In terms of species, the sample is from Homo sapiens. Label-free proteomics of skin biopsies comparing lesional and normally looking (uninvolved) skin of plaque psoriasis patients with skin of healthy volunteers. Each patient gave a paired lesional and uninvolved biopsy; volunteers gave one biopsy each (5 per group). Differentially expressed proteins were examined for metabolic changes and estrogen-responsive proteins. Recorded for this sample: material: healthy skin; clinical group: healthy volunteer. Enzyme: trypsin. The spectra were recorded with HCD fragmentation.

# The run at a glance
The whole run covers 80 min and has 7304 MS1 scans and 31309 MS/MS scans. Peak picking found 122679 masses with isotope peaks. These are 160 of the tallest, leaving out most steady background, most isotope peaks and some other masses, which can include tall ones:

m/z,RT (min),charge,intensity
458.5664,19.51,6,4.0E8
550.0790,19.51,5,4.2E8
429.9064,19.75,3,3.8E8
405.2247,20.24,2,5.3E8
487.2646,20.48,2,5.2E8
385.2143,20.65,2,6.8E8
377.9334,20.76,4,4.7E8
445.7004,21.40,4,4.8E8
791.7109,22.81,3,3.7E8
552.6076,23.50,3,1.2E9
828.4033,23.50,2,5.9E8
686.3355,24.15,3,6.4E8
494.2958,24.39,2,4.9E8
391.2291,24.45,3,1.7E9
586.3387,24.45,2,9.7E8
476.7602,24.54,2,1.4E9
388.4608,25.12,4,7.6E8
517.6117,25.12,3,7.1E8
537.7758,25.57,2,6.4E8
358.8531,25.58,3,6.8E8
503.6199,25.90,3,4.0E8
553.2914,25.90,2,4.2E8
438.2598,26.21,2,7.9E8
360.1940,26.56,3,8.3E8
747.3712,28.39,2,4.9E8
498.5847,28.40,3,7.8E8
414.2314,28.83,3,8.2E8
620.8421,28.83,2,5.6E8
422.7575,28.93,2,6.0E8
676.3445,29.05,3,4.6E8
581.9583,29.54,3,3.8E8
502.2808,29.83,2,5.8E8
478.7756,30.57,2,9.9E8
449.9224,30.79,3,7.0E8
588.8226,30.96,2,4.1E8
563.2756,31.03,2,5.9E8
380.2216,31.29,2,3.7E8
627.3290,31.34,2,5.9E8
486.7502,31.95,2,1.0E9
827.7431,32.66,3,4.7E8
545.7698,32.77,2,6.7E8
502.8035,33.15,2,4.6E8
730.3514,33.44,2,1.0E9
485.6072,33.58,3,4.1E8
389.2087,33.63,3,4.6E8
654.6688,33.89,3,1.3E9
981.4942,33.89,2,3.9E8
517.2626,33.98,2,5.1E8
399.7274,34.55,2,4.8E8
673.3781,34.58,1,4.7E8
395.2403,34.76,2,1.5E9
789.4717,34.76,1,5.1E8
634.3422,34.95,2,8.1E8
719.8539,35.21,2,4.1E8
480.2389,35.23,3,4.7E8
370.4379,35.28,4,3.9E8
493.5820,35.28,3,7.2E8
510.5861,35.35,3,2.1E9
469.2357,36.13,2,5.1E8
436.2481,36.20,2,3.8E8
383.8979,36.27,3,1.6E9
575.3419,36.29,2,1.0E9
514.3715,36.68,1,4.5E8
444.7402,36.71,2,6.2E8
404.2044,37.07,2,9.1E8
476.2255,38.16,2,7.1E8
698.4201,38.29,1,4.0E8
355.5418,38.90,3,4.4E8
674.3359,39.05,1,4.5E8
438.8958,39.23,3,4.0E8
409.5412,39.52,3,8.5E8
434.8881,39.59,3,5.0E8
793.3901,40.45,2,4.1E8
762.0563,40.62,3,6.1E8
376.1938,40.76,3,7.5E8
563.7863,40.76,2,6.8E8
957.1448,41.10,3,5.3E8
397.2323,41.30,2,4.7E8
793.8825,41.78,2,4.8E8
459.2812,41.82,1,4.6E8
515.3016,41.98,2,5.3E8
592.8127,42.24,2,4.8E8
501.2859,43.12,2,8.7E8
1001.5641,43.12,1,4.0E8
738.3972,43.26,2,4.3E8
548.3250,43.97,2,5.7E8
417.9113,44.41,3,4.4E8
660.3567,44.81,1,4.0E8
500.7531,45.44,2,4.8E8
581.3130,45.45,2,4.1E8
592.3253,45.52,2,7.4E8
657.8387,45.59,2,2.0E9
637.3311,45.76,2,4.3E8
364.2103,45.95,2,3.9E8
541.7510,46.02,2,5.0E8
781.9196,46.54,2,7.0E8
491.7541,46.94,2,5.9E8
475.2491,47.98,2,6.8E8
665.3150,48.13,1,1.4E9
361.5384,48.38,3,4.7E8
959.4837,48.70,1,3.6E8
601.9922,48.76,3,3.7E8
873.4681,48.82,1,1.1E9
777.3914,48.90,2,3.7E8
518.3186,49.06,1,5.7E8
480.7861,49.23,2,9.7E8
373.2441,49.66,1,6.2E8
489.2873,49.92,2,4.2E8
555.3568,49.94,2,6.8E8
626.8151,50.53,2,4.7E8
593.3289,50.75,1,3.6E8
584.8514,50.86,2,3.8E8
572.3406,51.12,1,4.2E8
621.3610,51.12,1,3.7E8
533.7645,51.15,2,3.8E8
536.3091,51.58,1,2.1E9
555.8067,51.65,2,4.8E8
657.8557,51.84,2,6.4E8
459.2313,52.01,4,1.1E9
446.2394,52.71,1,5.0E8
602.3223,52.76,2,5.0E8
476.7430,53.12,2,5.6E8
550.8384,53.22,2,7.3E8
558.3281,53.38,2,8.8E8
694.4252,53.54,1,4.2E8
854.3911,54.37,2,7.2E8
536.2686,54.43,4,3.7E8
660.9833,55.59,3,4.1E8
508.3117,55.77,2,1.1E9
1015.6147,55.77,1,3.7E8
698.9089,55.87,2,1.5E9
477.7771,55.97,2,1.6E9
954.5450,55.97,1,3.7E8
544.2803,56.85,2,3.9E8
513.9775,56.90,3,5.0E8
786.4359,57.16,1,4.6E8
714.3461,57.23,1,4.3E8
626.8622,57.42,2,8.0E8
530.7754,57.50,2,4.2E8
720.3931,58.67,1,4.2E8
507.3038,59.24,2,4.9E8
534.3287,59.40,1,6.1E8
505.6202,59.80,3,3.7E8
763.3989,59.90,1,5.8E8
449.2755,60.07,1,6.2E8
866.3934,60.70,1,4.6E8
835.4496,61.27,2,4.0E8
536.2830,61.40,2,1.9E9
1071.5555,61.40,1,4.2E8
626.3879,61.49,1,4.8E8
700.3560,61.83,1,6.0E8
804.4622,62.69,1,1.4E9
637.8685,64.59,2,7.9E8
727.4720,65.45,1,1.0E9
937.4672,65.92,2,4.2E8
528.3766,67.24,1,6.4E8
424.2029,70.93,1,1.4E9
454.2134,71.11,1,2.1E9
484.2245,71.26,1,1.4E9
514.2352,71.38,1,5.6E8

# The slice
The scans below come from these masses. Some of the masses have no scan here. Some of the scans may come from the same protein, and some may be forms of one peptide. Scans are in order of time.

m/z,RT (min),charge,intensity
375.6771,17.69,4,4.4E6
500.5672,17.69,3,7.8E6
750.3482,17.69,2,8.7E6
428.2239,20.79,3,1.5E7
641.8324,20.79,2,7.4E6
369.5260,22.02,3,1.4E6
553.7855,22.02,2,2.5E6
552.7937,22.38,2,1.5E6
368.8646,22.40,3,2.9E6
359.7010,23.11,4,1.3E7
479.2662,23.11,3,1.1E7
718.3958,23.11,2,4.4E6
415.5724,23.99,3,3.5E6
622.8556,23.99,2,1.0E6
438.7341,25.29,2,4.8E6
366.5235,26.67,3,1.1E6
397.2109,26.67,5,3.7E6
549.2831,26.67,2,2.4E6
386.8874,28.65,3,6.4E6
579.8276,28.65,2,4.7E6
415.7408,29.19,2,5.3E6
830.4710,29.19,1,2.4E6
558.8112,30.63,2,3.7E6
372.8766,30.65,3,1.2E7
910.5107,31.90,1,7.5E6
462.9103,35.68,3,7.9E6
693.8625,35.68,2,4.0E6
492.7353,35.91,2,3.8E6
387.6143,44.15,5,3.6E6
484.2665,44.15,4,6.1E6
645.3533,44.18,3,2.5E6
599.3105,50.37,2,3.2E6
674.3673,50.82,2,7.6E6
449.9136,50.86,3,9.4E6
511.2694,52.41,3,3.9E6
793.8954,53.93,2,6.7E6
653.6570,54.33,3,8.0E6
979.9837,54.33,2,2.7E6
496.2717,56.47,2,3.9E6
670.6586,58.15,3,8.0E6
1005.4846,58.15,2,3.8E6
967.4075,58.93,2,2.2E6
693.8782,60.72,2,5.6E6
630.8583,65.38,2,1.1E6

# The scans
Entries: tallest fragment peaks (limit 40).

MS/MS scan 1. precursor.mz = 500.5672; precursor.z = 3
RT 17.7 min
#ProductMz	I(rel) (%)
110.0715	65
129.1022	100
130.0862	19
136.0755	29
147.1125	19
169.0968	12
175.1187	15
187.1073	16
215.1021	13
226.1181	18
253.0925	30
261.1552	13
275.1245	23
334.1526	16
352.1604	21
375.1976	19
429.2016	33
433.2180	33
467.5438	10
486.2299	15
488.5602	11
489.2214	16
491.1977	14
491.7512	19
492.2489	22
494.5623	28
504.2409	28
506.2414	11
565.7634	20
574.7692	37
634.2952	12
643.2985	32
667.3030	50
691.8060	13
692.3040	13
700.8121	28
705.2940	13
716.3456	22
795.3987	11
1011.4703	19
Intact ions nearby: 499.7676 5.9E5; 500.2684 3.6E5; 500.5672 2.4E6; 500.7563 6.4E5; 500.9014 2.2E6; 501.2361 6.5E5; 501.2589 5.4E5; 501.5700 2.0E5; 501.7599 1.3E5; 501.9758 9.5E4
What each peak is: y1-H2O+ at 129.1022; imm. H at 110.0715; y5+ at 667.3030; y9++ at 574.7692; y10+++ at 429.2016; y10++ at 643.2985; internal-DH at 253.0925; imm. Y at 136.0755; y4+ at 504.2409; p-H2O+++ at 494.5623; y11++ at 700.8121; internal-HH at 275.1245; b3+ at 352.1604; y9-H2O++ at 565.7634; y3+ at 375.1976; y1+ at 147.1125; y8+ at 1011.4703; y1-NH3+ at 130.0862; a2+ at 187.1073; b4+ at 489.2214; y5++ at 334.1526; y4-H2O+ at 486.2299; internal-DHHT at 491.1977; b2+ at 215.1021; y11-NH3++ at 692.3040; y11-H2O++ at 691.8060; y2+ at 261.1552; b6+ at 705.2940; y10-H2O++ at 634.2952; y6+ at 795.3987; y8++ at 506.2414; y11+++ at 467.5438
Best candidate: VDHHTDKYENNK, probability 0.99

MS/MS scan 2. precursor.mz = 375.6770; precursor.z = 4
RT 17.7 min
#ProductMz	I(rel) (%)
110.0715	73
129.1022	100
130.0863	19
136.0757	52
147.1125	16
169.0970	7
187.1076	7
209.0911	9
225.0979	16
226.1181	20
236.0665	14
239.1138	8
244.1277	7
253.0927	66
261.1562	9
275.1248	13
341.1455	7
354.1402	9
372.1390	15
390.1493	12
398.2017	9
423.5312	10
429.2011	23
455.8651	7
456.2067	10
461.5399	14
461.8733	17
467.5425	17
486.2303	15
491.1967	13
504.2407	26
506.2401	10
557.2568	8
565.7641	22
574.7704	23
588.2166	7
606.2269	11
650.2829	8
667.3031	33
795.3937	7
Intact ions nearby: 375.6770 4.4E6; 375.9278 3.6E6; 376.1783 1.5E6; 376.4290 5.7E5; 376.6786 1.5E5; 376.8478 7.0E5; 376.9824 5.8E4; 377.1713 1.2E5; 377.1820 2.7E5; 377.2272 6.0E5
Same neutral mass as scan 1, in a different charge state and at about the same time. Shared peaks include that scan's y2+, y4+, y5+, y6+, y8++, y9++, y10+++ and y11+++.
What each peak is: y1-H2O+ at 129.1022; imm. H at 110.0715; internal-DH at 253.0927; imm. Y at 136.0757; y5+ at 667.3031; y4+ at 504.2407; y10+++ at 429.2011; y9++ at 574.7704; y9-H2O++ at 565.7641; y1-NH3+ at 130.0863; y11+++ at 467.5425; y1+ at 147.1125; internal-DH-CO at 225.0979; y4-H2O+ at 486.2303; internal-DHHT at 491.1967; internal-HH at 275.1248; internal-DHH at 390.1493; y8++ at 506.2401; internal-HTD at 354.1402; y2+ at 261.1562; y6++ at 398.2017; internal-HT at 239.1138; y5-NH3+ at 650.2829; y6+ at 795.3937; y2-NH3+ at 244.1277; a2+ at 187.1076
Best candidate: VDHHTDKYENNK, probability 0.99

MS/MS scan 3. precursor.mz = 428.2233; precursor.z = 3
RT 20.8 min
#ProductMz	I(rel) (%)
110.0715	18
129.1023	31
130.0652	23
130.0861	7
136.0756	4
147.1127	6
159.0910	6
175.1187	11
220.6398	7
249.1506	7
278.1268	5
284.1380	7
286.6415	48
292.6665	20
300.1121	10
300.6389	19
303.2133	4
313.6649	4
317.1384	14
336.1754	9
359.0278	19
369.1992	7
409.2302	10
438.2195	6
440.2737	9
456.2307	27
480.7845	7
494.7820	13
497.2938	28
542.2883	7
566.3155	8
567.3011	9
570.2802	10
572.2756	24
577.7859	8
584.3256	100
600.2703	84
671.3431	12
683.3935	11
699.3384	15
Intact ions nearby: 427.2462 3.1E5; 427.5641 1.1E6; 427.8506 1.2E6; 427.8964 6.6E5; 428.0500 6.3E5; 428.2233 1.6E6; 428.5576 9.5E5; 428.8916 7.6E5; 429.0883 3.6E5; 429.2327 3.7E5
What each peak is: y5+ at 584.3256; b4+ at 600.2703; y1-H2O+ at 129.1023; y4+ at 497.2938; a4+ at 572.2756; y5++ at 292.6665; b4++ at 300.6389; imm. H at 110.0715; b5+ at 699.3384; b2+ at 317.1384; a5+ at 671.3431; y6+ at 683.3935; b2-NH3+ at 300.1121; y3+ at 440.2737; y5-NH3+ at 567.3011; y5-H2O+ at 566.3155; y3++ at 220.6398; y4++ at 249.1506; y1-NH3+ at 130.0861; internal-PW at 284.1380; y1+ at 147.1127; internal-SGHR at 438.2195; imm. W at 159.0910; y2+ at 303.2133
Best candidate: C(cam)RPWVSGHRK, probability 0.99

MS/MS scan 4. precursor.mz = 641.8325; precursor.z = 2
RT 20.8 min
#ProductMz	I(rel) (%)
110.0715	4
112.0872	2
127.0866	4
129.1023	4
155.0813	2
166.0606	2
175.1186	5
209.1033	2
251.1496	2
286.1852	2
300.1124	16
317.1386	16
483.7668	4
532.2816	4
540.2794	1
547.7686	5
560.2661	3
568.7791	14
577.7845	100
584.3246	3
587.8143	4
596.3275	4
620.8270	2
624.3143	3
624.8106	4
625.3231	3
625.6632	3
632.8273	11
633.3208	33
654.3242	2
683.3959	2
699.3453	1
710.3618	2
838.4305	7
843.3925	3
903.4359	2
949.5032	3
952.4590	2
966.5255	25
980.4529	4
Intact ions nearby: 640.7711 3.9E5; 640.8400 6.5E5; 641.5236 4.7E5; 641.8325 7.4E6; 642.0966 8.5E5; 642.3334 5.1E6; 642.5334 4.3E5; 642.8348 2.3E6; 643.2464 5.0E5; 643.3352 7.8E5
Same neutral mass as scan 3, at another charge and at about the same time. Recurring here: that scan's b2+, b5+, y5+ and y6+.
What each peak is: p-NH3++ at 633.3208; y8+ at 966.5255; b2-NH3+ at 300.1124; b2+ at 317.1386; b9++ at 568.7791; p-H2O++ at 632.8273; y1-H2O+ at 129.1023; b8+ at 980.4529; y8++ at 483.7668; imm. H at 110.0715; y8-NH3+ at 949.5032; b9-NH3++ at 560.2661; y5+ at 584.3246; b7+ at 843.3925; y6+ at 683.3959; imm. R-NH3 at 112.0872; a8+ at 952.4590; y2-NH3+ at 286.1852; b5+ at 699.3453
Best candidate: C(cam)RPWVSGHRK, probability 0.99

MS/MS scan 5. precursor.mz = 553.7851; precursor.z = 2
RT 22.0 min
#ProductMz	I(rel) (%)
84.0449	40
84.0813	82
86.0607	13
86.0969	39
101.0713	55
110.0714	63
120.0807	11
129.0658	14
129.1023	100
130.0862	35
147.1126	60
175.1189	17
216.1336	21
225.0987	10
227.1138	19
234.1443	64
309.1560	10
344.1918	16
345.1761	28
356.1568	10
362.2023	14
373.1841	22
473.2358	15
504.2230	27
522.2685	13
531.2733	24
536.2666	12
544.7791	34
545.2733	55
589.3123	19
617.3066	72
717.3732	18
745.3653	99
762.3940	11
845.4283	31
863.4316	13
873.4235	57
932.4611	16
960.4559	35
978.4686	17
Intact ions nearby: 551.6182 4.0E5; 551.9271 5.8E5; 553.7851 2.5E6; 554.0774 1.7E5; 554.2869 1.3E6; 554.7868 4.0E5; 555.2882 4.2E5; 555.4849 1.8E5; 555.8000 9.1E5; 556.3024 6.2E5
What each peak is: y1-H2O+ at 129.1023; b6+ at 745.3653; imm. K-NH3 at 84.0813; b5+ at 617.3066; y2+ at 234.1443; y1+ at 147.1126; b7+ at 873.4235; imm. Q at 101.0713; p-NH3++ at 545.2733; imm. E-H2O at 84.0449; imm. L/I at 86.0969; b8+ at 960.4559; y1-NH3+ at 130.0862; p-H2O++ at 544.7791; a7+ at 845.4283; y3-NH3+ at 345.1761; b4+ at 504.2230; b3+ at 373.1841; y2-H2O+ at 216.1336; b2-NH3+ at 227.1138; a5+ at 589.3123; a6+ at 717.3732; a8+ at 932.4611; y3-H2O+ at 344.1918; y4-NH3+ at 473.2358; y3+ at 362.2023; y7+ at 863.4316; b3-NH3+ at 356.1568; b5++ at 309.1560
Best candidate: SREMLQQSK, probability 0.99

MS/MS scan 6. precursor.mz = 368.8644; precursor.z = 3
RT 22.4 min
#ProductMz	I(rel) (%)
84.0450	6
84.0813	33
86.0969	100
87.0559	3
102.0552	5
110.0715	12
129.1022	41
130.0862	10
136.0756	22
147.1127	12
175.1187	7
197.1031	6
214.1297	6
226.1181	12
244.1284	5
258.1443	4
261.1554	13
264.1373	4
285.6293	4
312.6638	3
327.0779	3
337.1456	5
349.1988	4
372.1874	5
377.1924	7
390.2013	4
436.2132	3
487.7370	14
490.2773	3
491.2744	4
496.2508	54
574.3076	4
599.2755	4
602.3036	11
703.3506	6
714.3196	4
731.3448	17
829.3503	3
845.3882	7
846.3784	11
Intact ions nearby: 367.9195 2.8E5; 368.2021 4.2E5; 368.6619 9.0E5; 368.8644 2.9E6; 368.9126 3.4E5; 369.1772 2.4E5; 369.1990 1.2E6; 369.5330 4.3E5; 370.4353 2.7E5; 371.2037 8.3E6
What each peak is: imm. L/I at 86.0969; y8++ at 496.2508; y1-H2O+ at 129.1022; imm. K-NH3 at 84.0813; imm. Y at 136.0756; y8-NH3++ at 487.7370; y2+ at 261.1554; y1+ at 147.1127; internal-PQ at 226.1181; y1-NH3+ at 130.0862; internal-GRY at 377.1924; imm. E-H2O at 84.0450; internal-GR at 214.1297; y2-NH3+ at 244.1284; imm. E at 102.0552; y3-H2O+ at 372.1874; y3+ at 390.2013; imm. N at 87.0559; b4+ at 490.2773
Best candidate: IGRYPQENK, probability 0.99

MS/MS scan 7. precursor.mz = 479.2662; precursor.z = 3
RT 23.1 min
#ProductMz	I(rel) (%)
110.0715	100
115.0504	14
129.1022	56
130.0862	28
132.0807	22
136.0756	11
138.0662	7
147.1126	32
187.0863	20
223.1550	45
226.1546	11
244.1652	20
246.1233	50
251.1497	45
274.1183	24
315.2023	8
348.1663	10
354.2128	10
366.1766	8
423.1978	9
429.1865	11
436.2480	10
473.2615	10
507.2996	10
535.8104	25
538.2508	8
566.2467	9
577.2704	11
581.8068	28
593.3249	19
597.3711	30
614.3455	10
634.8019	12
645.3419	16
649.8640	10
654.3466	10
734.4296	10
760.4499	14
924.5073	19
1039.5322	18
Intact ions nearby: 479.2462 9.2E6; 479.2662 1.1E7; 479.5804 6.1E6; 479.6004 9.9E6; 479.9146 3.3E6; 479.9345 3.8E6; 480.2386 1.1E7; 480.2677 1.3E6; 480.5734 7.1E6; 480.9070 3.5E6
What each peak is: imm. H at 110.0715; y1-H2O+ at 129.1022; b2+ at 251.1497; a2+ at 223.1550; y1+ at 147.1126; y1-NH3+ at 130.0862; y10++ at 535.8104; y11++ at 593.3249; b12++ at 645.3419; y6+ at 760.4499; b6+ at 577.2704; p-H2O+++ at 473.2615; y12++ at 649.8640; y9++ at 507.2996; b3-H2O+ at 348.1663; b4+ at 423.1978; b3+ at 366.1766
Best candidate: HLDGPGVTRPMKK, probability 0.99

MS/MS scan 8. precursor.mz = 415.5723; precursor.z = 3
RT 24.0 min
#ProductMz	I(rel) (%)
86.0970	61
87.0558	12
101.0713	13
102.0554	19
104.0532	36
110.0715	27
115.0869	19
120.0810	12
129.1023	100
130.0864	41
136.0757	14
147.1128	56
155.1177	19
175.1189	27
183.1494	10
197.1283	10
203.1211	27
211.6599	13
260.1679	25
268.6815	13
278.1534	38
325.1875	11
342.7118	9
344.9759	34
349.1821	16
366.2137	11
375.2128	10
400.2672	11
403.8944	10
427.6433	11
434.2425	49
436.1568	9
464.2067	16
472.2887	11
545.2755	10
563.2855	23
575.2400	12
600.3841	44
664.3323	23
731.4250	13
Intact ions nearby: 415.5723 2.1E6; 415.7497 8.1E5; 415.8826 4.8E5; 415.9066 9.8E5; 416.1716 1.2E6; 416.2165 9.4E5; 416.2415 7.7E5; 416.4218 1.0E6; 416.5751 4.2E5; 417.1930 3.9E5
What each peak is: b2++ at 129.1023; imm. L/I at 86.0970; y1+ at 147.1128; y4+ at 434.2425; y1-NH3+ at 130.0864; y2+ at 278.1534; imm. M at 104.0532; y6+ at 664.3323; y5+ at 563.2855; imm. E at 102.0554; imm. N at 87.0558; internal-PLN at 325.1875; y5-H2O+ at 545.2755
Best candidate: KKPLNTEGVMK, probability 0.99

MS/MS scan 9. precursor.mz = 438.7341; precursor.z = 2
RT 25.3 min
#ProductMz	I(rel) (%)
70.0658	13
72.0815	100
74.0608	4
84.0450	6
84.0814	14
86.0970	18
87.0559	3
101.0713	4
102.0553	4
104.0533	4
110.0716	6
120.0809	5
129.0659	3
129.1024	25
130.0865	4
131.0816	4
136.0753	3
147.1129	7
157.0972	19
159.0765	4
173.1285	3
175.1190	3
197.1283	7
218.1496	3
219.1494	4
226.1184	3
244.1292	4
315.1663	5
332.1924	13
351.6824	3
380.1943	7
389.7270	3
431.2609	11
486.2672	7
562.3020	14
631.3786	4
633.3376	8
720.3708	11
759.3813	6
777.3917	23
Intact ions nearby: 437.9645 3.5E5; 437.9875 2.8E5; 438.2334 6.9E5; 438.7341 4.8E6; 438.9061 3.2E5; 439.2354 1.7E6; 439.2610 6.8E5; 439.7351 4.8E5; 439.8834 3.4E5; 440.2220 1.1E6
What each peak is: imm. V at 72.0815; a2+ at 129.1024; y8+ at 777.3917; b2+ at 157.0972; y5+ at 562.3020; imm. K-NH3 at 84.0814; y3+ at 332.1924; y7+ at 720.3708; y4+ at 431.2609; y6+ at 633.3376; y8-H2O++ at 380.1943; y1+ at 147.1129; y8-H2O+ at 759.3813; b4+ at 315.1663; internal-SA-CO at 131.0816; imm. M at 104.0533; b3+ at 244.1292; y1-NH3+ at 130.0865; internal-SA at 159.0765; y7-H2O++ at 351.6824; b3-H2O+ at 226.1184; y2+ at 218.1496; imm. N at 87.0559
Best candidate: VGSAMVNAK, probability 0.99

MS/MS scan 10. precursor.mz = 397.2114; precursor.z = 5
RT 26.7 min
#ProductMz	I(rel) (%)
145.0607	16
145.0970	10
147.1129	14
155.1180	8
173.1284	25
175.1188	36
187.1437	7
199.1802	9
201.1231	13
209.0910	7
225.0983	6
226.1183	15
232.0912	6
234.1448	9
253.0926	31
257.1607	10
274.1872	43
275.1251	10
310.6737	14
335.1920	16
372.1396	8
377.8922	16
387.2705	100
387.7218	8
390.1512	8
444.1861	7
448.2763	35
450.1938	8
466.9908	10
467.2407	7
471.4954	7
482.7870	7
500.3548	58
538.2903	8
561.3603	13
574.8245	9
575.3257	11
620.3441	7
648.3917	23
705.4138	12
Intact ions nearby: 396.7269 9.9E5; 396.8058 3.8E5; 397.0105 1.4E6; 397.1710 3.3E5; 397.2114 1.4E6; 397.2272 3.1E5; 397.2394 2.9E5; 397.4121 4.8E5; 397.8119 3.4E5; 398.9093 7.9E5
What each peak is: y3+ at 387.2705; y4+ at 500.3548; y2+ at 274.1872; y1+ at 175.1188; y9++ M+1 at 575.3257; y2-NH3+ at 257.1607; y9++ at 574.8245; internal-DHH at 390.1512
Best candidate: VDHHTDKYENNKLIVR as its M+1 isotope, probability 0.90

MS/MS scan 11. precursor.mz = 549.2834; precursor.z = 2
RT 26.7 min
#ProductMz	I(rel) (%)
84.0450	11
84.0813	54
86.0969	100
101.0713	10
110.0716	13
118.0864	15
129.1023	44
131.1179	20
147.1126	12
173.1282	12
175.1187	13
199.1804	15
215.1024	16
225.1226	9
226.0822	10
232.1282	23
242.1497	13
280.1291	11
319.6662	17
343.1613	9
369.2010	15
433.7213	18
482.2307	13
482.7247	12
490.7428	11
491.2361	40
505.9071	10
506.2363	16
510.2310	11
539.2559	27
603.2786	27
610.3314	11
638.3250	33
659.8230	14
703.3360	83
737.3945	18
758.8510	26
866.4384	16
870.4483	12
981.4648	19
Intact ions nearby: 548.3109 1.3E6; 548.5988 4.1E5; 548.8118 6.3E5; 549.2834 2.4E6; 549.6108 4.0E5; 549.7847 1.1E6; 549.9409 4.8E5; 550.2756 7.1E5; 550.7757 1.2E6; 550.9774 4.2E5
What each peak is: imm. K-NH3 at 84.0813; b6+ at 638.3250; b5+ at 539.2559; y2+ at 232.1282; b7+ at 737.3945; b8++ at 433.7213; b6++ at 319.6662; b8+ at 866.4384; y2-NH3+ at 215.1024; y1+ at 118.0864; b7++ at 369.2010; imm. H at 110.0716; b9-NH3++ at 482.2307; a6+ at 610.3314; imm. E-H2O at 84.0450; b9++ at 490.7428; y3-H2O+ at 343.1613
Best candidate: KDGTHVVENV, probability 0.99

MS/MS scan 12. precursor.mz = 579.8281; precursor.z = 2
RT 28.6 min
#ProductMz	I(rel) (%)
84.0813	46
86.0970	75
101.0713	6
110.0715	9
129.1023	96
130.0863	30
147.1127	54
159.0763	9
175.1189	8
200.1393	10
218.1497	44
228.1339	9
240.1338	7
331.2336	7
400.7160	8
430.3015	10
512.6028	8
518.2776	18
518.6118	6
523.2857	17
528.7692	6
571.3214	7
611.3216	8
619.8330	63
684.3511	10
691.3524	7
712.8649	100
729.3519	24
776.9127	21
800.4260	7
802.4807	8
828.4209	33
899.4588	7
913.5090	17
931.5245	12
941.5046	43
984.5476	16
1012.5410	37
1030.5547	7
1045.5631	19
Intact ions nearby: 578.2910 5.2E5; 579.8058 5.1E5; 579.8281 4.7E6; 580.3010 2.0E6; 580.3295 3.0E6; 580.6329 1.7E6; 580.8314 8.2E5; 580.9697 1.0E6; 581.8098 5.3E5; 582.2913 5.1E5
What each peak is: y1-H2O+ at 129.1023; imm. L/I at 86.0970; y1+ at 147.1127; imm. K-NH3 at 84.0813; y2+ at 218.1497; b8+ at 941.5046; b9+ at 1012.5410; b7+ at 828.4209; y1-NH3+ at 130.0863; b6+ at 729.3519; y9+ at 1045.5631; y8-H2O+ at 913.5090; y9++ at 523.2857; a9+ at 984.5476; y8+ at 931.5245; y4+ at 430.3015; a2+ at 200.1393; b2+ at 228.1339; y7+ at 802.4807; y3+ at 331.2336; a7+ at 800.4260
Best candidate: INETRDVLAK, probability 0.99

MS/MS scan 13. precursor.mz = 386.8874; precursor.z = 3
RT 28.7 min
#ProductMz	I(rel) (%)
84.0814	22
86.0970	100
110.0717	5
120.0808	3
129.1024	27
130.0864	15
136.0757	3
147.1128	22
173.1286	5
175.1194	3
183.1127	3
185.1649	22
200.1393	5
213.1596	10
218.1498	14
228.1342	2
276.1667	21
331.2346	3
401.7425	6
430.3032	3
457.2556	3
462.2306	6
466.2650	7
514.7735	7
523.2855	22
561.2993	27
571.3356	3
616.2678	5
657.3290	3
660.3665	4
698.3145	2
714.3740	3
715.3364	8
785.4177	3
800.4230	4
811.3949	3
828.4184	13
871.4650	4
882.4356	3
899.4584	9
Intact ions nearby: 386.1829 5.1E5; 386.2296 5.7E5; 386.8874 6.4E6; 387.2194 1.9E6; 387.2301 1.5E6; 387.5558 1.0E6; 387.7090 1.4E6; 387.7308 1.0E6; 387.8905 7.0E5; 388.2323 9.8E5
Same neutral mass as scan 12, at another charge and at about the same time. The peaks in common include scan 12's b2+, b7+, y1+, y2+, y3+, y4+ and y9++.
What each peak is: imm. L/I at 86.0970; y1-H2O+ at 129.1024; y1+ at 147.1128; internal-VL-CO at 185.1649; imm. K-NH3 at 84.0814; y9++ at 523.2855; y1-NH3+ at 130.0864; y2+ at 218.1498; b7+ at 828.4184; internal-VL at 213.1596; y9-NH3++ at 514.7735; y8++ at 466.2650; y7++ at 401.7425; a2+ at 200.1393; a7+ at 800.4230; b7-NH3+ at 811.3949; y4+ at 430.3032; y3+ at 331.2346; y8-H2O++ at 457.2556; b2+ at 228.1342
Best candidate: INETRDVLAK, probability 0.99

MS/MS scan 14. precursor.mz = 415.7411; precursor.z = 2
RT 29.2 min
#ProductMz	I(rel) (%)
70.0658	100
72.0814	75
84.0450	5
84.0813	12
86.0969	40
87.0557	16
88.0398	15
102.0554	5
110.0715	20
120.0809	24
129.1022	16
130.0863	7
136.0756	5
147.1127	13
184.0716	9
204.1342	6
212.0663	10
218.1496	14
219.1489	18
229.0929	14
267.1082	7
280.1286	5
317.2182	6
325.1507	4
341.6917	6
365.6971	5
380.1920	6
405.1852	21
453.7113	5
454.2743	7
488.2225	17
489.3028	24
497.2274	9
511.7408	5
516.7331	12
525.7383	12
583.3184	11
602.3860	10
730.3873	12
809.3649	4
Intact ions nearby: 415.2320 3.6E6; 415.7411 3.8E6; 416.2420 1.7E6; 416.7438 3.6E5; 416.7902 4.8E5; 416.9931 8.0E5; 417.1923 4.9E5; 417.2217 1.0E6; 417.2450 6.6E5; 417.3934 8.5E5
What each peak is: imm. L/I at 86.0969; y5+ at 489.3028; y1-H2O+ at 129.1022; a1+ at 87.0557; b2+ at 229.0929; y2+ at 218.1496; y1+ at 147.1127; imm. K-NH3 at 84.0813; b2-NH3+ at 212.0663; y6+ at 602.3860; y1-NH3+ at 130.0863; b3-NH3+ at 325.1507
Best candidate: NNLGTIAK, probability 0.99

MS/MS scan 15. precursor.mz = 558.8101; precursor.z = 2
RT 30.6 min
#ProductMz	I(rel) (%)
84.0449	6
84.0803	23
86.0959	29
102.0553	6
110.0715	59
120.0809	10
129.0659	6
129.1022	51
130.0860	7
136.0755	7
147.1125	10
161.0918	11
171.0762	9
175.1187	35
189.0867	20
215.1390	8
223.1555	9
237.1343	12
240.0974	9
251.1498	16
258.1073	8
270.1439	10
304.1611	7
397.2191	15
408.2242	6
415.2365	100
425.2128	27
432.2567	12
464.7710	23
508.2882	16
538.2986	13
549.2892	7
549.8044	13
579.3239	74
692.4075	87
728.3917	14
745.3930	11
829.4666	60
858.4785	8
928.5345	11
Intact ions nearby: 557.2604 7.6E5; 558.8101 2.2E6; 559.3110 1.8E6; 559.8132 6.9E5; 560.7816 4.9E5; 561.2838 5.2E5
What each peak is: y6++ at 415.2365; y5+ at 692.4075; y4+ at 579.3239; y6+ at 829.4666; imm. H at 110.0715; y1+ at 175.1187; imm. L/I at 86.0959; b4+ at 425.2128; y7++ at 464.7710; imm. K-NH3 at 84.0803; b2+ at 189.0867; y8++ at 508.2882; internal-HL at 251.1498; a4+ at 397.2191; b5+ at 538.2986; p-H2O++ at 549.8044; y3+ at 432.2567; internal-VH at 237.1343; y7+ at 928.5345; a2+ at 161.0918; imm. F at 120.0809; b3-H2O+ at 270.1439; b2-H2O+ at 171.0762; internal-HL-CO at 223.1555; y2+ at 304.1611; imm. E-H2O at 84.0449; imm. E at 102.0553
Best candidate: TSVHLFKER, probability 0.99

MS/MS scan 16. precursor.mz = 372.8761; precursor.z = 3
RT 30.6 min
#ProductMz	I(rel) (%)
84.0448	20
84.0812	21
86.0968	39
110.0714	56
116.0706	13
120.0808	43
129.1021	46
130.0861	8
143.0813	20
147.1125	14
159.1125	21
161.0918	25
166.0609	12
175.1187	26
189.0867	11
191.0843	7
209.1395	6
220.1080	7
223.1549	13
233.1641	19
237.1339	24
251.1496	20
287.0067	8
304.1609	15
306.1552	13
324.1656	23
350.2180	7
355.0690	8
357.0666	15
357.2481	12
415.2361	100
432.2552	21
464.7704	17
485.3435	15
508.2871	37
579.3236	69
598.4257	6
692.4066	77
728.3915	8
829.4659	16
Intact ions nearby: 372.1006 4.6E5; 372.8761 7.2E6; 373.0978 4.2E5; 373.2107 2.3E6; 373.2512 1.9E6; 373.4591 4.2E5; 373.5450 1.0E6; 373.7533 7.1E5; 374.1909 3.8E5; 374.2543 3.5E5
Same neutral mass as scan 15, at another charge and at about the same time. The peaks in common include scan 15's y2+, y3+, y4+, y5+, y6+, y6++, y7++ and y8++.
What each peak is: y6++ at 415.2361; y5+ at 692.4066; y4+ at 579.3236; imm. H at 110.0714; imm. F at 120.0808; imm. L/I at 86.0968; y8++ at 508.2871; y1+ at 175.1187; a2+ at 161.0918; internal-VH at 237.1339; internal-SVH at 324.1656; y3+ at 432.2552; imm. K-NH3 at 84.0812; imm. E-H2O at 84.0448; internal-HL at 251.1496; y7++ at 464.7704; y6+ at 829.4659; y2+ at 304.1609; internal-HL-CO at 223.1549; internal-SVH-H2O at 306.1552; b2+ at 189.0867; internal-VHL at 350.2180; internal-VH-CO at 209.1395
Best candidate: TSVHLFKER, probability 0.99

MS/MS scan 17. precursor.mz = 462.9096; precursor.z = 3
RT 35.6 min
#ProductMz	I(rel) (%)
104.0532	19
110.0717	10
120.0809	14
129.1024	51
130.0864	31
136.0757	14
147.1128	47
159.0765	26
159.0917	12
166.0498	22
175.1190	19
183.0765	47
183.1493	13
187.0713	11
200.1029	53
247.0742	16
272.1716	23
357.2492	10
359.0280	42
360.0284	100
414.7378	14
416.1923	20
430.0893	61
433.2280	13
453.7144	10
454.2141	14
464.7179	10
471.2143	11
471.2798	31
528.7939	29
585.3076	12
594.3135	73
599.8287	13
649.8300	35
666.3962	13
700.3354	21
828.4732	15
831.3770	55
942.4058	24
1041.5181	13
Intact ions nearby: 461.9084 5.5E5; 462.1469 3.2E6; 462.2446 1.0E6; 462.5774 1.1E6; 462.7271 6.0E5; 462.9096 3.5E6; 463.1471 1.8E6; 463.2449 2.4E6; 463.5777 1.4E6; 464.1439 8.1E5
What each peak is: y11++ at 594.3135; b2+ at 200.1029; y1-H2O+ at 129.1024; b2-NH3+ at 183.0765; y1+ at 147.1128; y12-NH3++ at 649.8300; y9++ at 471.2798; y1-NH3+ at 130.0864; y10++ at 528.7939; imm. M at 104.0532; y8+ at 828.4732; y8++ at 414.7378; y11-H2O++ at 585.3076; y3+ at 357.2492
Best candidate: AQMDLSGRGNPIK, probability 0.99

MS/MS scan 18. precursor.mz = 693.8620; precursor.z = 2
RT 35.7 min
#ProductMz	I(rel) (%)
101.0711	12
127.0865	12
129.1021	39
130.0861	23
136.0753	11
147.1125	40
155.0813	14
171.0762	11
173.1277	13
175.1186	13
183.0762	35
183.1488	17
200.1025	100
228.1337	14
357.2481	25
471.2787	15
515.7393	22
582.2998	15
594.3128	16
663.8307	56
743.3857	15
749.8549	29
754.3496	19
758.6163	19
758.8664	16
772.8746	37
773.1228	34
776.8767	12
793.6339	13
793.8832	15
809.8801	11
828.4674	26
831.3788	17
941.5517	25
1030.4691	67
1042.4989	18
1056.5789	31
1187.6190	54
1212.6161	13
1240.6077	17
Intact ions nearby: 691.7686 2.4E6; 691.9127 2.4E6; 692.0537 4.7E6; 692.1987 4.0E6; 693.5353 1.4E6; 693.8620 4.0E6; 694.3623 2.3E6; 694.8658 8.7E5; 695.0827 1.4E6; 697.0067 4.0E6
The same neutral mass as scan 17, in a different charge state and at about the same time. The peaks in common include scan 17's b2+, y1+, y3+, y8+, y9++ and y11++.
What each peak is: b2+ at 200.1025; b10+ at 1030.4691; y11+ at 1187.6190; y1+ at 147.1125; y1-H2O+ at 129.1021; b2-NH3+ at 183.0762; y10+ at 1056.5789; y8+ at 828.4674; y9+ at 941.5517; y3+ at 357.2481; y1-NH3+ at 130.0861; b10++ at 515.7393; b12+ at 1240.6077; y11++ at 594.3128; y9++ at 471.2787; a12+ at 1212.6161; imm. Q at 101.0711
Best candidate: AQMDLSGRGNPIK, probability 0.99

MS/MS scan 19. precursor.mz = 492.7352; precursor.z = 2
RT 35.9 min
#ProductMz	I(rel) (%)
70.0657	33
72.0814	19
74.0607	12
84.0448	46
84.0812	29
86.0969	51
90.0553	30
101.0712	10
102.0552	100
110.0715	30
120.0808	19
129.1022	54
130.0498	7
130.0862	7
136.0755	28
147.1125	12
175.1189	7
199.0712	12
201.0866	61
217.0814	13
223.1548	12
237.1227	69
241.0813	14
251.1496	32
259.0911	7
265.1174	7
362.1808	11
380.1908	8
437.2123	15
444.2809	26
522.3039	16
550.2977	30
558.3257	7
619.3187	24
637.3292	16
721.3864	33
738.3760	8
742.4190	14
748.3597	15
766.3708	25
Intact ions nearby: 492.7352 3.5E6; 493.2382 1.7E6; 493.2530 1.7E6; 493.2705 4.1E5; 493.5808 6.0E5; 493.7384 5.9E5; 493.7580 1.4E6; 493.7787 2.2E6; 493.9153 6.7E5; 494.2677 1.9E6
What each peak is: imm. E at 102.0552; y2-H2O+ at 201.0866; imm. L/I at 86.0969; imm. E-H2O at 84.0448; b2+ at 251.1496; b5+ at 550.2977; imm. H at 110.0715; y1+ at 90.0553; b7+ at 766.3708; b6-H2O+ at 619.3187; a5+ at 522.3039; b6+ at 637.3292; b4+ at 437.2123; b7-H2O+ at 748.3597; a2+ at 223.1548; b3-H2O+ at 362.1808; a7+ at 738.3760; b3+ at 380.1908
Best candidate: HLEGLSEEA, probability 0.99

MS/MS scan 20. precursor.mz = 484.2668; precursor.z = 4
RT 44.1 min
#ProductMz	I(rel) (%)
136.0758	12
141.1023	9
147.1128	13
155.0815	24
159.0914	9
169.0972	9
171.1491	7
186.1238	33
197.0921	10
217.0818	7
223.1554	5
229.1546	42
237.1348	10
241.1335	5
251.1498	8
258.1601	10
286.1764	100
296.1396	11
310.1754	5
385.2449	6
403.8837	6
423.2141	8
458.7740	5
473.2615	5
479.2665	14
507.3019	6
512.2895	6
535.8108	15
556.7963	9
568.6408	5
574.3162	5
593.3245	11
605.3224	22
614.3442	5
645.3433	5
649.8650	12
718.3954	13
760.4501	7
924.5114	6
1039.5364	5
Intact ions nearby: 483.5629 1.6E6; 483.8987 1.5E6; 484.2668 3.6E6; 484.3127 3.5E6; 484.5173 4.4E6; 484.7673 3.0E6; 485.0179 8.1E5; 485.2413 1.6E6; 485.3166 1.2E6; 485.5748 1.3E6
Relative to scan 7, the neutral mass is about 498.26 Da heavier. The peaks in common include that scan's y1+, y6+, y9++, y10++, y11++ and y12++.
What each peak is: a2+ at 186.1238; y10++ at 535.8108; y13+++ at 479.2665; y1+ at 147.1128; y13++ at 718.3954; y12++ at 649.8650; y11++ at 593.3245; b2-NH3+ at 197.0921; imm. W at 159.0914; internal-WVH at 423.2141; y6+ at 760.4501; y9++ at 507.3019; y14+++ at 512.2895; y8++ at 458.7740; y15+++ at 574.3162
Best candidate: NVWVHLDGPGVTRPMKK, probability 0.99

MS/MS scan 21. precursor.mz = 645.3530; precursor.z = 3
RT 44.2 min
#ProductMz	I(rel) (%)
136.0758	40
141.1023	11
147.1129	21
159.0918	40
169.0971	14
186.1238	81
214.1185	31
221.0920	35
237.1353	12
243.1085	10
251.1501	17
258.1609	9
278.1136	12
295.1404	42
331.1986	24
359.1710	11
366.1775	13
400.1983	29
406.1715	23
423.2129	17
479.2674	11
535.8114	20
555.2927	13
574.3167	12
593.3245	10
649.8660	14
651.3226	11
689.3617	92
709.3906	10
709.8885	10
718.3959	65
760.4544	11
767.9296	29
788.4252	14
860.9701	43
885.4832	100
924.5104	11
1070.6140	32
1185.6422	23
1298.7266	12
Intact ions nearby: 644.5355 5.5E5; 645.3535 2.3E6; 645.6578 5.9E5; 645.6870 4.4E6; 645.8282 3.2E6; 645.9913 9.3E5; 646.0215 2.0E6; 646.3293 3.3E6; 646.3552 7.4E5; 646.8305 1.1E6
The same neutral mass as scan 20, at another charge and at about the same time. The peaks in common include scan 20's y1+, y6+, y10++, y11++, y12++, y13++ and y15+++.
What each peak is: a2+ at 186.1238; y13++ at 718.3959; y15++ at 860.9701; imm. W at 159.0918; y10+ at 1070.6140; b2+ at 214.1185; b3+ at 400.1983; y14++ at 767.9296; y11+ at 1185.6422; y1+ at 147.1129; y10++ at 535.8114; internal-HL at 251.1501; internal-WVH at 423.2129; y12++ at 649.8660; internal-HLD at 366.1775; y15+++ at 574.3167; y12+ at 1298.7266; internal-VH at 237.1353; y6+ at 760.4544; y11++ at 593.3245; y13-NH3++ at 709.8885; y13-H2O++ at 709.3906
Best candidate: NVWVHLDGPGVTRPMKK, probability 0.99

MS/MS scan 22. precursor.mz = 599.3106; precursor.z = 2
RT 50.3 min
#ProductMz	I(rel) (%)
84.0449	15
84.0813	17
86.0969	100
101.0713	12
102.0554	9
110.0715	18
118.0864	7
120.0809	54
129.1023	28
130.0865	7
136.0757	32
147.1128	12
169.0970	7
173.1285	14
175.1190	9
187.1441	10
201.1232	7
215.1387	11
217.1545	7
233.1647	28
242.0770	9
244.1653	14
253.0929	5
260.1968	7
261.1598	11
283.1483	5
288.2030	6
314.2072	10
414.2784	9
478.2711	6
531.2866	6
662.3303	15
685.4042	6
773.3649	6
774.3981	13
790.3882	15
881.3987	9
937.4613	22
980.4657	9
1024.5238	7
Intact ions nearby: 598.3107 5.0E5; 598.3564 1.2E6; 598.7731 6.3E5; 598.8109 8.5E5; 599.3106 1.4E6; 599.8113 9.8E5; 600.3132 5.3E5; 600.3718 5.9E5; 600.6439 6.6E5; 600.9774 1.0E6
What each peak is: imm. L/I at 86.0969; imm. F at 120.0809; imm. Y at 136.0757; y1-H2O+ at 129.1023; a2+ at 233.1647; y8+ at 937.4613; imm. K-NH3 at 84.0813; imm. E-H2O at 84.0449; y7+ at 774.3981; y1+ at 147.1128; b2+ at 261.1598; imm. E at 102.0554; y2+ at 260.1968; y1-NH3+ at 130.0865
Best candidate: IFYGEVNDIK, probability 0.75

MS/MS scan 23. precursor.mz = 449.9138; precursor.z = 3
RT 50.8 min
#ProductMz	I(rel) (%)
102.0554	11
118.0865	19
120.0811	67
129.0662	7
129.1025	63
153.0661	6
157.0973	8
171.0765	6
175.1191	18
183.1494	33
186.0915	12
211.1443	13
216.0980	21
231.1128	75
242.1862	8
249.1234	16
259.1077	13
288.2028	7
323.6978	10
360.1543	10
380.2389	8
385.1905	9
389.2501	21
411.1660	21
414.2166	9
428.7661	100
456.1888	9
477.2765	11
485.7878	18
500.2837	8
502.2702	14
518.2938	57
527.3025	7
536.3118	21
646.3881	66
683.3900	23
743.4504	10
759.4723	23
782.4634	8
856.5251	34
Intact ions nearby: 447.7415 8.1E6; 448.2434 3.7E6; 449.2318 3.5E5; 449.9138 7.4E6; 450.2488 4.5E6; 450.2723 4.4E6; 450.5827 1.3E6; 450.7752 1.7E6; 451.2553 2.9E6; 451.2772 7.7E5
What each peak is: y7++ at 428.7661; imm. F at 120.0811; y5+ at 646.3881; y4+ at 518.2938; y7+ at 856.5251; internal-PL-CO at 183.1494; y6+ at 759.4723; y3+ at 389.2501; y9++ at 536.3118; internal-TN at 216.0980; y1+ at 175.1191; y8++ at 485.7878; a2+ at 249.1234; b2-H2O+ at 259.1077; internal-PL at 211.1443; y8-NH3++ at 477.2765; a1+ at 102.0554; y5++ at 323.6978; b3-H2O+ at 360.1543; y6++ at 380.2389; y4-H2O+ at 500.2837; internal-LK at 242.1862; y2+ at 288.2028; y9-H2O++ at 527.3025
Best candidate: EFTNPLKETLR, probability 0.99

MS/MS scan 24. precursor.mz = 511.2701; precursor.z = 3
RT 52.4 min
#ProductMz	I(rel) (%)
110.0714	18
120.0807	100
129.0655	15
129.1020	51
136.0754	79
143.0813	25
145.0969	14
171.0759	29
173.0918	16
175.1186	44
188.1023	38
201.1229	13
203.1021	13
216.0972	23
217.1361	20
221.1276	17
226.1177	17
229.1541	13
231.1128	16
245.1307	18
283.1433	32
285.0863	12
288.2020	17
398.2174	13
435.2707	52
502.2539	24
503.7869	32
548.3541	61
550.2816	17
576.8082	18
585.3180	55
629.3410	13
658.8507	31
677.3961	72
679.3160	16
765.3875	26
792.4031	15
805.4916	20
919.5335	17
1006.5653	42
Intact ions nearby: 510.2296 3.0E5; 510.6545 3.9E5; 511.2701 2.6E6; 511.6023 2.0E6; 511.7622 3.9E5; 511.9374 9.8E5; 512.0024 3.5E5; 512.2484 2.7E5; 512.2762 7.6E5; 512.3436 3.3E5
What each peak is: imm. F at 120.0807; imm. Y at 136.0754; y5+ at 677.3961; y4+ at 548.3541; y9++ at 585.3180; y3+ at 435.2707; y1+ at 175.1186; y8+ at 1006.5653; a2+ at 188.1023; y8++ at 503.7869; y10++ at 658.8507; b2+ at 216.0972; y6+ at 805.4916; y9-NH3++ at 576.8082; y2+ at 288.2020; y7+ at 919.5335
Best candidate: NTFYSNKEIFLR, probability 0.99

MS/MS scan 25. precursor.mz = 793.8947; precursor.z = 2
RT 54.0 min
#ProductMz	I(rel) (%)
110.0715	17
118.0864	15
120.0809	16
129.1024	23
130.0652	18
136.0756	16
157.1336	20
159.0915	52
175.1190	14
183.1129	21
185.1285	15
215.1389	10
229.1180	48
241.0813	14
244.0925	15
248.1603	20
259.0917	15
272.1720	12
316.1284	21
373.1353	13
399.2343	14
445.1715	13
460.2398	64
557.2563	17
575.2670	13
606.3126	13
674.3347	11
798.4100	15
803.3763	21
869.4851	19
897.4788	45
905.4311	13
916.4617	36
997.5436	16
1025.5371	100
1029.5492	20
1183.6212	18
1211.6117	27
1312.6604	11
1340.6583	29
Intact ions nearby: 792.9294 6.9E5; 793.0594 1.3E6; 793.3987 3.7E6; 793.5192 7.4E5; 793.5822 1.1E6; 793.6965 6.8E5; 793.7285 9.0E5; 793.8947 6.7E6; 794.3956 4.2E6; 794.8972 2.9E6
What each peak is: b9+ at 1025.5371; imm. W at 159.0915; y2-H2O+ at 229.1180; b8+ at 897.4788; b11+ at 1340.6583; b10+ at 1211.6117; internal-WE at 316.1284; a8+ at 869.4851; a10+ at 1183.6212; a9+ at 997.5436; y1+ at 118.0864; b7+ at 798.4100; internal-EE at 259.0917; internal-EE-H2O at 241.0813; b3+ at 399.2343; internal-WEE at 445.1715; b10++ at 606.3126; a11+ at 1312.6604; a2+ at 215.1389
Best candidate: EIRPNSTVQWEEV, probability 0.99

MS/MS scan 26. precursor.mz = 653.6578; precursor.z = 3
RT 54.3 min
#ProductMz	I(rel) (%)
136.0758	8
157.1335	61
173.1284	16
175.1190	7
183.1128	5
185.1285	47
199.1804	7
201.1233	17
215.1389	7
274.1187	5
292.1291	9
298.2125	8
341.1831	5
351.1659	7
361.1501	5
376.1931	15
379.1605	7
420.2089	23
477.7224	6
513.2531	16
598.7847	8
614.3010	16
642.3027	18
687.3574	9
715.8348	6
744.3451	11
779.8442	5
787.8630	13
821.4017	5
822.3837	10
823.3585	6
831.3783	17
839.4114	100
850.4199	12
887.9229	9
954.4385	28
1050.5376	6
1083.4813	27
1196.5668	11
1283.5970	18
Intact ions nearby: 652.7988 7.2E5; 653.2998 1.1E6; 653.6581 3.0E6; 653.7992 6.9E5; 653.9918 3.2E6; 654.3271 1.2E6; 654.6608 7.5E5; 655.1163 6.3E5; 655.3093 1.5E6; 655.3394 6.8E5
What each peak is: y7+ at 839.4114; a2+ at 157.1335; b2+ at 185.1285; y8+ at 954.4385; y9+ at 1083.4813; y7++ at 420.2089; y11++ at 642.3027; y11+ at 1283.5970; internal-LS at 201.1233; y15++ at 831.3783; internal-LS-CO at 173.1284; y5+ at 614.3010; y4+ at 513.2531; y3+ at 376.1931; y14++ at 787.8630; y10+ at 1196.5668; y13++ at 744.3451; y7-NH3+ at 822.3837; y16++ at 887.9229; internal-SGF at 292.1291; b3+ at 298.2125; y10++ at 598.7847; y1+ at 175.1190; internal-SSGF at 379.1605; y12++ at 715.8348; y8++ at 477.7224; y7-H2O+ at 821.4017; internal-SGF-H2O at 274.1187; internal-LS-H2O at 183.1128
Best candidate: ALLSSGFSLEDPQTHSNR, probability 0.99

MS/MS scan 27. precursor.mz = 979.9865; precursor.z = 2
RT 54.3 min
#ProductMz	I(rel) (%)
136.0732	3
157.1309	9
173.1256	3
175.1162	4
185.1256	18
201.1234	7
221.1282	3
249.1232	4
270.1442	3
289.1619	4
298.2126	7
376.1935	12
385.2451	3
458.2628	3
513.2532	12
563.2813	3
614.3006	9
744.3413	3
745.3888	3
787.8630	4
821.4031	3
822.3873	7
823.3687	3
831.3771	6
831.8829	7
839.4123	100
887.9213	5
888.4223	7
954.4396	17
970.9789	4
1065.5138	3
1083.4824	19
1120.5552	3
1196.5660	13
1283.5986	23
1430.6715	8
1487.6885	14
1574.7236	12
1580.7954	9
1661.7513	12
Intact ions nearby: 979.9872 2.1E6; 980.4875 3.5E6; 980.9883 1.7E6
The same neutral mass as scan 26, at another charge and at about the same time. The peaks in common include scan 26's y8+, y9+, y10+, y11+, y13++, y14++, y15++ and y16++.
What each peak is: y7+ at 839.4123; y11+ at 1283.5986; y9+ at 1083.4824; b2+ at 185.1256; y8+ at 954.4396; y13+ at 1487.6885; y10+ at 1196.5660; y4+ at 513.2532; y3+ at 376.1935; y15+ at 1661.7513; y14+ at 1574.7236; y5+ at 614.3006; a2+ at 157.1309; y12+ at 1430.6715; y7-NH3+ at 822.3873; internal-LS at 201.1234; y16++ M+1 at 888.4223; y15++ M+1 at 831.8829; b3+ at 298.2126; y15++ at 831.3771; y16++ at 887.9213; p-H2O++ at 970.9789; y14++ at 787.8630; y1+ at 175.1162; y2+ at 289.1619; y7-H2O+ at 821.4031; b8-H2O+ at 745.3888; b11+ at 1120.5552; b4+ at 385.2451; y13++ at 744.3413
Best candidate: ALLSSGFSLEDPQTHSNR, probability 0.99

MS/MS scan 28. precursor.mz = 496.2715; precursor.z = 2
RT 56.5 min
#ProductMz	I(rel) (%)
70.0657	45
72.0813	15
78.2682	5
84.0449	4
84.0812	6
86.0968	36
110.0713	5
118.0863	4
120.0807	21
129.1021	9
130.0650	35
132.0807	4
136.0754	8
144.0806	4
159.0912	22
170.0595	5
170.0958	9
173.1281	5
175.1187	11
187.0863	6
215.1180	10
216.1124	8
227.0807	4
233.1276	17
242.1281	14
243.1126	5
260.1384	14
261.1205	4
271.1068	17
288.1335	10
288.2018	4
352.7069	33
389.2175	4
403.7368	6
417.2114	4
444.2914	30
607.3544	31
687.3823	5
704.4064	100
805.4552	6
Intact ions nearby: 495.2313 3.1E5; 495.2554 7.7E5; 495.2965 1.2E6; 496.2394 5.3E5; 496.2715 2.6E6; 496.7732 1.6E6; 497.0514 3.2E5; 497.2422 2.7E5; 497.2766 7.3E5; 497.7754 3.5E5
What each peak is: y6+ at 704.4064; imm. P at 70.0657; imm. L/I at 86.0968; y6++ at 352.7069; y5+ at 607.3544; y4+ at 444.2914; imm. W at 159.0912; internal-PY-CO at 233.1276; imm. V at 72.0813; a2+ at 260.1384; y1+ at 175.1187; b2+ at 288.1335; imm. Y at 136.0754; y7+ at 805.4552; y6-NH3+ at 687.3823; internal-PY at 261.1205; y2+ at 288.2018; internal-PYGV at 417.2114
Best candidate: WTPYGVLR, probability 0.99

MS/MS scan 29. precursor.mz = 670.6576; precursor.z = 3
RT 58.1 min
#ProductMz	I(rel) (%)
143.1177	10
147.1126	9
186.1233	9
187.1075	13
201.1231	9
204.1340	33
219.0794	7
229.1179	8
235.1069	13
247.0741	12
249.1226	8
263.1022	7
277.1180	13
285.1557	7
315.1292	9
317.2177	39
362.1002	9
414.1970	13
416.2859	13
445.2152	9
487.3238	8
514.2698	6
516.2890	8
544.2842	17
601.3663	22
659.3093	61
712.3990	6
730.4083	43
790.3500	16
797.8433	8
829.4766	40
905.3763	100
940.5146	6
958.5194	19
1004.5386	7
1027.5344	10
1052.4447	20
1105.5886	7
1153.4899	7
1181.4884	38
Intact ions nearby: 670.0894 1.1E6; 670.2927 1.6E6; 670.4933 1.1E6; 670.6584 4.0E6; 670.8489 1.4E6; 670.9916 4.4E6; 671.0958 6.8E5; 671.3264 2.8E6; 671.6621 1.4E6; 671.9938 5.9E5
What each peak is: b8+ at 905.3763; b6+ at 659.3093; y7+ at 730.4083; y8+ at 829.4766; y3+ at 317.2177; b10+ at 1181.4884; y2+ at 204.1340; y6+ at 601.3663; b9+ at 1052.4447; y9+ at 958.5194; b5+ at 544.2842; b7+ at 790.3500; internal-FE at 277.1180; y2-NH3+ at 187.1075; internal-DF-CO at 235.1069; internal-VENA at 414.1970; y4+ at 416.2859; internal-DM at 247.0741; internal-DMD at 362.1002; y1+ at 147.1126; internal-EV-CO at 201.1231; b4+ at 445.2152; internal-ENA at 315.1292; y2-H2O+ at 186.1233; internal-EV at 229.1179; b14++ at 797.8433; internal-FE-CO at 249.1226; y5+ at 487.3238; a5+ at 516.2890; internal-NAV at 285.1557; internal-DM-CO at 219.0794; a10+ at 1153.4899; internal-DF at 263.1022; y10+ at 1105.5886; y9-H2O+ at 940.5146; y7-H2O+ at 712.3990
Best candidate: SRSNVDMDFEVENAVLGK, probability 0.99

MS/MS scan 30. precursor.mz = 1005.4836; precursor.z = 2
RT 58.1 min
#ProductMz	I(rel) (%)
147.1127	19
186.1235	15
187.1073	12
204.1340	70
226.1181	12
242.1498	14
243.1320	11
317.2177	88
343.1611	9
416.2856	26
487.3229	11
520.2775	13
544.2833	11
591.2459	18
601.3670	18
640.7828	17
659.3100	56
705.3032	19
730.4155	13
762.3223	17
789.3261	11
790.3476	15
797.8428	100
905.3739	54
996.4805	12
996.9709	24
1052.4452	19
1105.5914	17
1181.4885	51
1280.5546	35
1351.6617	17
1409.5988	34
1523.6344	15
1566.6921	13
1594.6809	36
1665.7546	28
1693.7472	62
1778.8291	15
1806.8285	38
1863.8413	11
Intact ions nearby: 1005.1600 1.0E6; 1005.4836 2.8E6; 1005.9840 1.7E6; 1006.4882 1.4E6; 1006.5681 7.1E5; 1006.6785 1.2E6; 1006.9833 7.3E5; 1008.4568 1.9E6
The same neutral mass as scan 29, in a different charge state and at about the same time. Recurring here: that scan's y1+, y2+, y3+, y4+, y5+, y6+, y7+ and y10+.
What each peak is: b14++ at 797.8428; y3+ at 317.2177; y2+ at 204.1340; b15+ at 1693.7472; b6+ at 659.3100; b8+ at 905.3739; b10+ at 1181.4885; b16+ at 1806.8285; b14+ at 1594.6809; b11+ at 1280.5546; b12+ at 1409.5988; a15+ at 1665.7546; y4+ at 416.2856; p-NH3++ at 996.9709; b12++ at 705.3032; b9+ at 1052.4452; y1+ at 147.1127; b10++ at 591.2459; y6+ at 601.3670; y10+ at 1105.5914; y12+ at 1351.6617; b13++ at 762.3223; b11++ at 640.7828; y2-H2O+ at 186.1235; b13+ at 1523.6344; b7+ at 790.3476; a16+ at 1778.8291; y7+ at 730.4155; a14+ at 1566.6921; p-H2O++ at 996.4805; y2-NH3+ at 187.1073; y5+ at 487.3229; b14-NH3++ at 789.3261; b5+ at 544.2833; b17+ at 1863.8413; internal-VEN at 343.1611
Best candidate: SRSNVDMDFEVENAVLGK, probability 0.99

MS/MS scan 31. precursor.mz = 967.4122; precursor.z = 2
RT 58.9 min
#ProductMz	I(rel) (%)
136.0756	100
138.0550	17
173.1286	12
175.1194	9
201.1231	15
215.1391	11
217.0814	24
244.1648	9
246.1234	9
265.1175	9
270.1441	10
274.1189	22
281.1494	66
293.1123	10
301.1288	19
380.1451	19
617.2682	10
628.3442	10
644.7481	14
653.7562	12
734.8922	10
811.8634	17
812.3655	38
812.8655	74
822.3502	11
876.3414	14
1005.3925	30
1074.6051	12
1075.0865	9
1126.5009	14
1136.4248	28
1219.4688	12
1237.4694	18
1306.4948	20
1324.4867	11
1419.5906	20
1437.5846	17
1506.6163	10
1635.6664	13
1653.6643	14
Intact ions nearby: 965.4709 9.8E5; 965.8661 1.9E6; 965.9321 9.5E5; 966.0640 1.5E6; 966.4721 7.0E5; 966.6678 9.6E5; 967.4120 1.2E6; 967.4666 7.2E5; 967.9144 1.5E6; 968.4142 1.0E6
What each peak is: imm. Y at 136.0756; y2+ at 281.1494; b9+ at 1005.3925; b10+ at 1136.4248; internal-SE at 217.0814; b13-H2O+ at 1419.5906; b12-H2O+ at 1306.4948; b2+ at 301.1288; internal-SEY at 380.1451; b11+ at 1237.4694; b13+ at 1437.5846; internal-SL at 201.1231; b8+ at 876.3414; b15+ at 1653.6643; b15-H2O+ at 1635.6664; internal-SL-CO at 173.1286; b12-H2O++ at 653.7562; b11-H2O+ at 1219.4688; b12+ at 1324.4867; b5+ at 617.2682; b14-H2O+ at 1506.6163; internal-EY at 293.1123; internal-EY-CO at 265.1175
Best candidate: YHTSQSGDEMTSLSEYV, probability 0.99

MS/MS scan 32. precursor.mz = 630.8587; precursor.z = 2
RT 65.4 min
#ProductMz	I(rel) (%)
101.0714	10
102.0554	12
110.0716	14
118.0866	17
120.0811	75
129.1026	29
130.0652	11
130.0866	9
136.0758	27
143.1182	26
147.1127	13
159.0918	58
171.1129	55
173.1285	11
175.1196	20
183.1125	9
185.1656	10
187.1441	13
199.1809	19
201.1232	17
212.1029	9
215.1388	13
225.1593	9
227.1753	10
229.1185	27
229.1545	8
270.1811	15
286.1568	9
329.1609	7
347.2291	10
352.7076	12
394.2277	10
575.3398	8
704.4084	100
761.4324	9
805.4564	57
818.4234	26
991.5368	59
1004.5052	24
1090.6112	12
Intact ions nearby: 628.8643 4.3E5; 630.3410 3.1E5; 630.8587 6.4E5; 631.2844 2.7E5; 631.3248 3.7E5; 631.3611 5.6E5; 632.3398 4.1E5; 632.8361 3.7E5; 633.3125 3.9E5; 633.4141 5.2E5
Compared with scan 28, the neutral mass is about 269.17 Da heavier. Shared peaks include scan 28's y1+, y6+, y6++ and y7+.
What each peak is: y6+ at 704.4084; y8+ at 991.5368; imm. W at 159.0918; y7+ at 805.4564; b2+ at 171.1129; imm. Y at 136.0758; a2+ at 143.1182; y1+ at 175.1196; b3+ at 270.1811; y9+ at 1090.6112; y6++ at 352.7076; y7-H2O++ at 394.2277; internal-VW at 286.1568
Best candidate: VAVWTPYGVLR, probability 0.99

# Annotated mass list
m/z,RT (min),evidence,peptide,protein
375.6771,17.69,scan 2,VDHHTDKYENNK,F13A1
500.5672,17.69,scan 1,VDHHTDKYENNK,F13A1
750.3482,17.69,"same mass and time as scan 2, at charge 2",VDHHTDKYENNK,F13A1
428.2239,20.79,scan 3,C(cam)RPWVSGHRK,F13A1
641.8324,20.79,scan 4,C(cam)RPWVSGHRK,F13A1
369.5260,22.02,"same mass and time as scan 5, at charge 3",SREMLQQSK,HSP90AB1 (or a close relative)
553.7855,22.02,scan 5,SREMLQQSK,HSP90AB1 (or a close relative)
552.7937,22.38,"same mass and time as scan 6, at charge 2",IGRYPQENK,F13A1
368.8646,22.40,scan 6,IGRYPQENK,F13A1
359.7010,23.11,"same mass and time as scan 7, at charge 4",HLDGPGVTRPMKK,F13A1
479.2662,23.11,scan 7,HLDGPGVTRPMKK,F13A1
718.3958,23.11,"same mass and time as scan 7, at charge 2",HLDGPGVTRPMKK,F13A1
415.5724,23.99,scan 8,KKPLNTEGVMK,F13A1
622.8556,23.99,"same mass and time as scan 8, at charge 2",KKPLNTEGVMK,F13A1
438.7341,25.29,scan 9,VGSAMVNAK,F13A1
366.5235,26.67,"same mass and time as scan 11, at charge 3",KDGTHVVENV,F13A1
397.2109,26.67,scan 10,VDHHTDKYENNKLIVR as its M+1 isotope,F13A1
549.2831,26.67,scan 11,KDGTHVVENV,F13A1
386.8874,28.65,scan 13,INETRDVLAK,F13A1
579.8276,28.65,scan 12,INETRDVLAK,F13A1
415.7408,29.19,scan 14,NNLGTIAK,HSP90AB1 (or a close relative)
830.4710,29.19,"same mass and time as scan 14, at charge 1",NNLGTIAK,HSP90AB1 (or a close relative)
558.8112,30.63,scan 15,TSVHLFKER,F13A1
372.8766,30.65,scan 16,TSVHLFKER,F13A1
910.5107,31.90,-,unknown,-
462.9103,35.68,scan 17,AQMDLSGRGNPIK,F13A1
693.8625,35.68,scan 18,AQMDLSGRGNPIK,F13A1
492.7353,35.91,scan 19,HLEGLSEEA,PGAM1
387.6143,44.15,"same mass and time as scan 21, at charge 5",NVWVHLDGPGVTRPMKK,F13A1
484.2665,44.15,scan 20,NVWVHLDGPGVTRPMKK,F13A1
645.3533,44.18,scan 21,NVWVHLDGPGVTRPMKK,F13A1
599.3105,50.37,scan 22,IFYGEVNDIK (uncertain),"F13A1, if the peptide is right"
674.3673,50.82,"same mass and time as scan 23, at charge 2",EFTNPLKETLR,F13A1
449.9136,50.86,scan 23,EFTNPLKETLR,F13A1
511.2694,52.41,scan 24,NTFYSNKEIFLR,HSP90AB1 (or a close relative)
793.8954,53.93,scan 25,EIRPNSTVQWEEV,F13A1
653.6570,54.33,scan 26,ALLSSGFSLEDPQTHSNR,HSP90AB1
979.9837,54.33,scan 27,ALLSSGFSLEDPQTHSNR,HSP90AB1
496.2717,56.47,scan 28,WTPYGVLR,F13A1
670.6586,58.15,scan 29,SRSNVDMDFEVENAVLGK,F13A1
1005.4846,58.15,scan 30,SRSNVDMDFEVENAVLGK,F13A1
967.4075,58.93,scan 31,YHTSQSGDEMTSLSEYV,HSP90AB1
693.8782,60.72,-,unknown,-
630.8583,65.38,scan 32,VAVWTPYGVLR,F13A1

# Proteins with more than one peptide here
- Scans 1, 2, 3, 4, 6, 7, 8, 9, 10, 11, 12, 13, 15, 16, 17, 18, 20, 21, 23, 25, 28, 29, 30 and 32: 17 peptides of Coagulation factor XIII A chain (F13A1, P00488). These scans cover residues 49-57, 63-78, 106-114, 162-172, 246-258, 262-270, 447-456, 504-532, 613-622, 652-679 and 683-705 of its 732 residues. Scan 22 may belong here too.
- Scans 5, 14, 24, 26, 27 and 31: 5 peptides of Heat shock protein HSP 90-beta (HSP90AB1, P08238). These scans cover residues 30-41, 100-107, 391-399, 457-473 and 662-679 of its 724 residues. 3 of the peptides could also come from a close relative.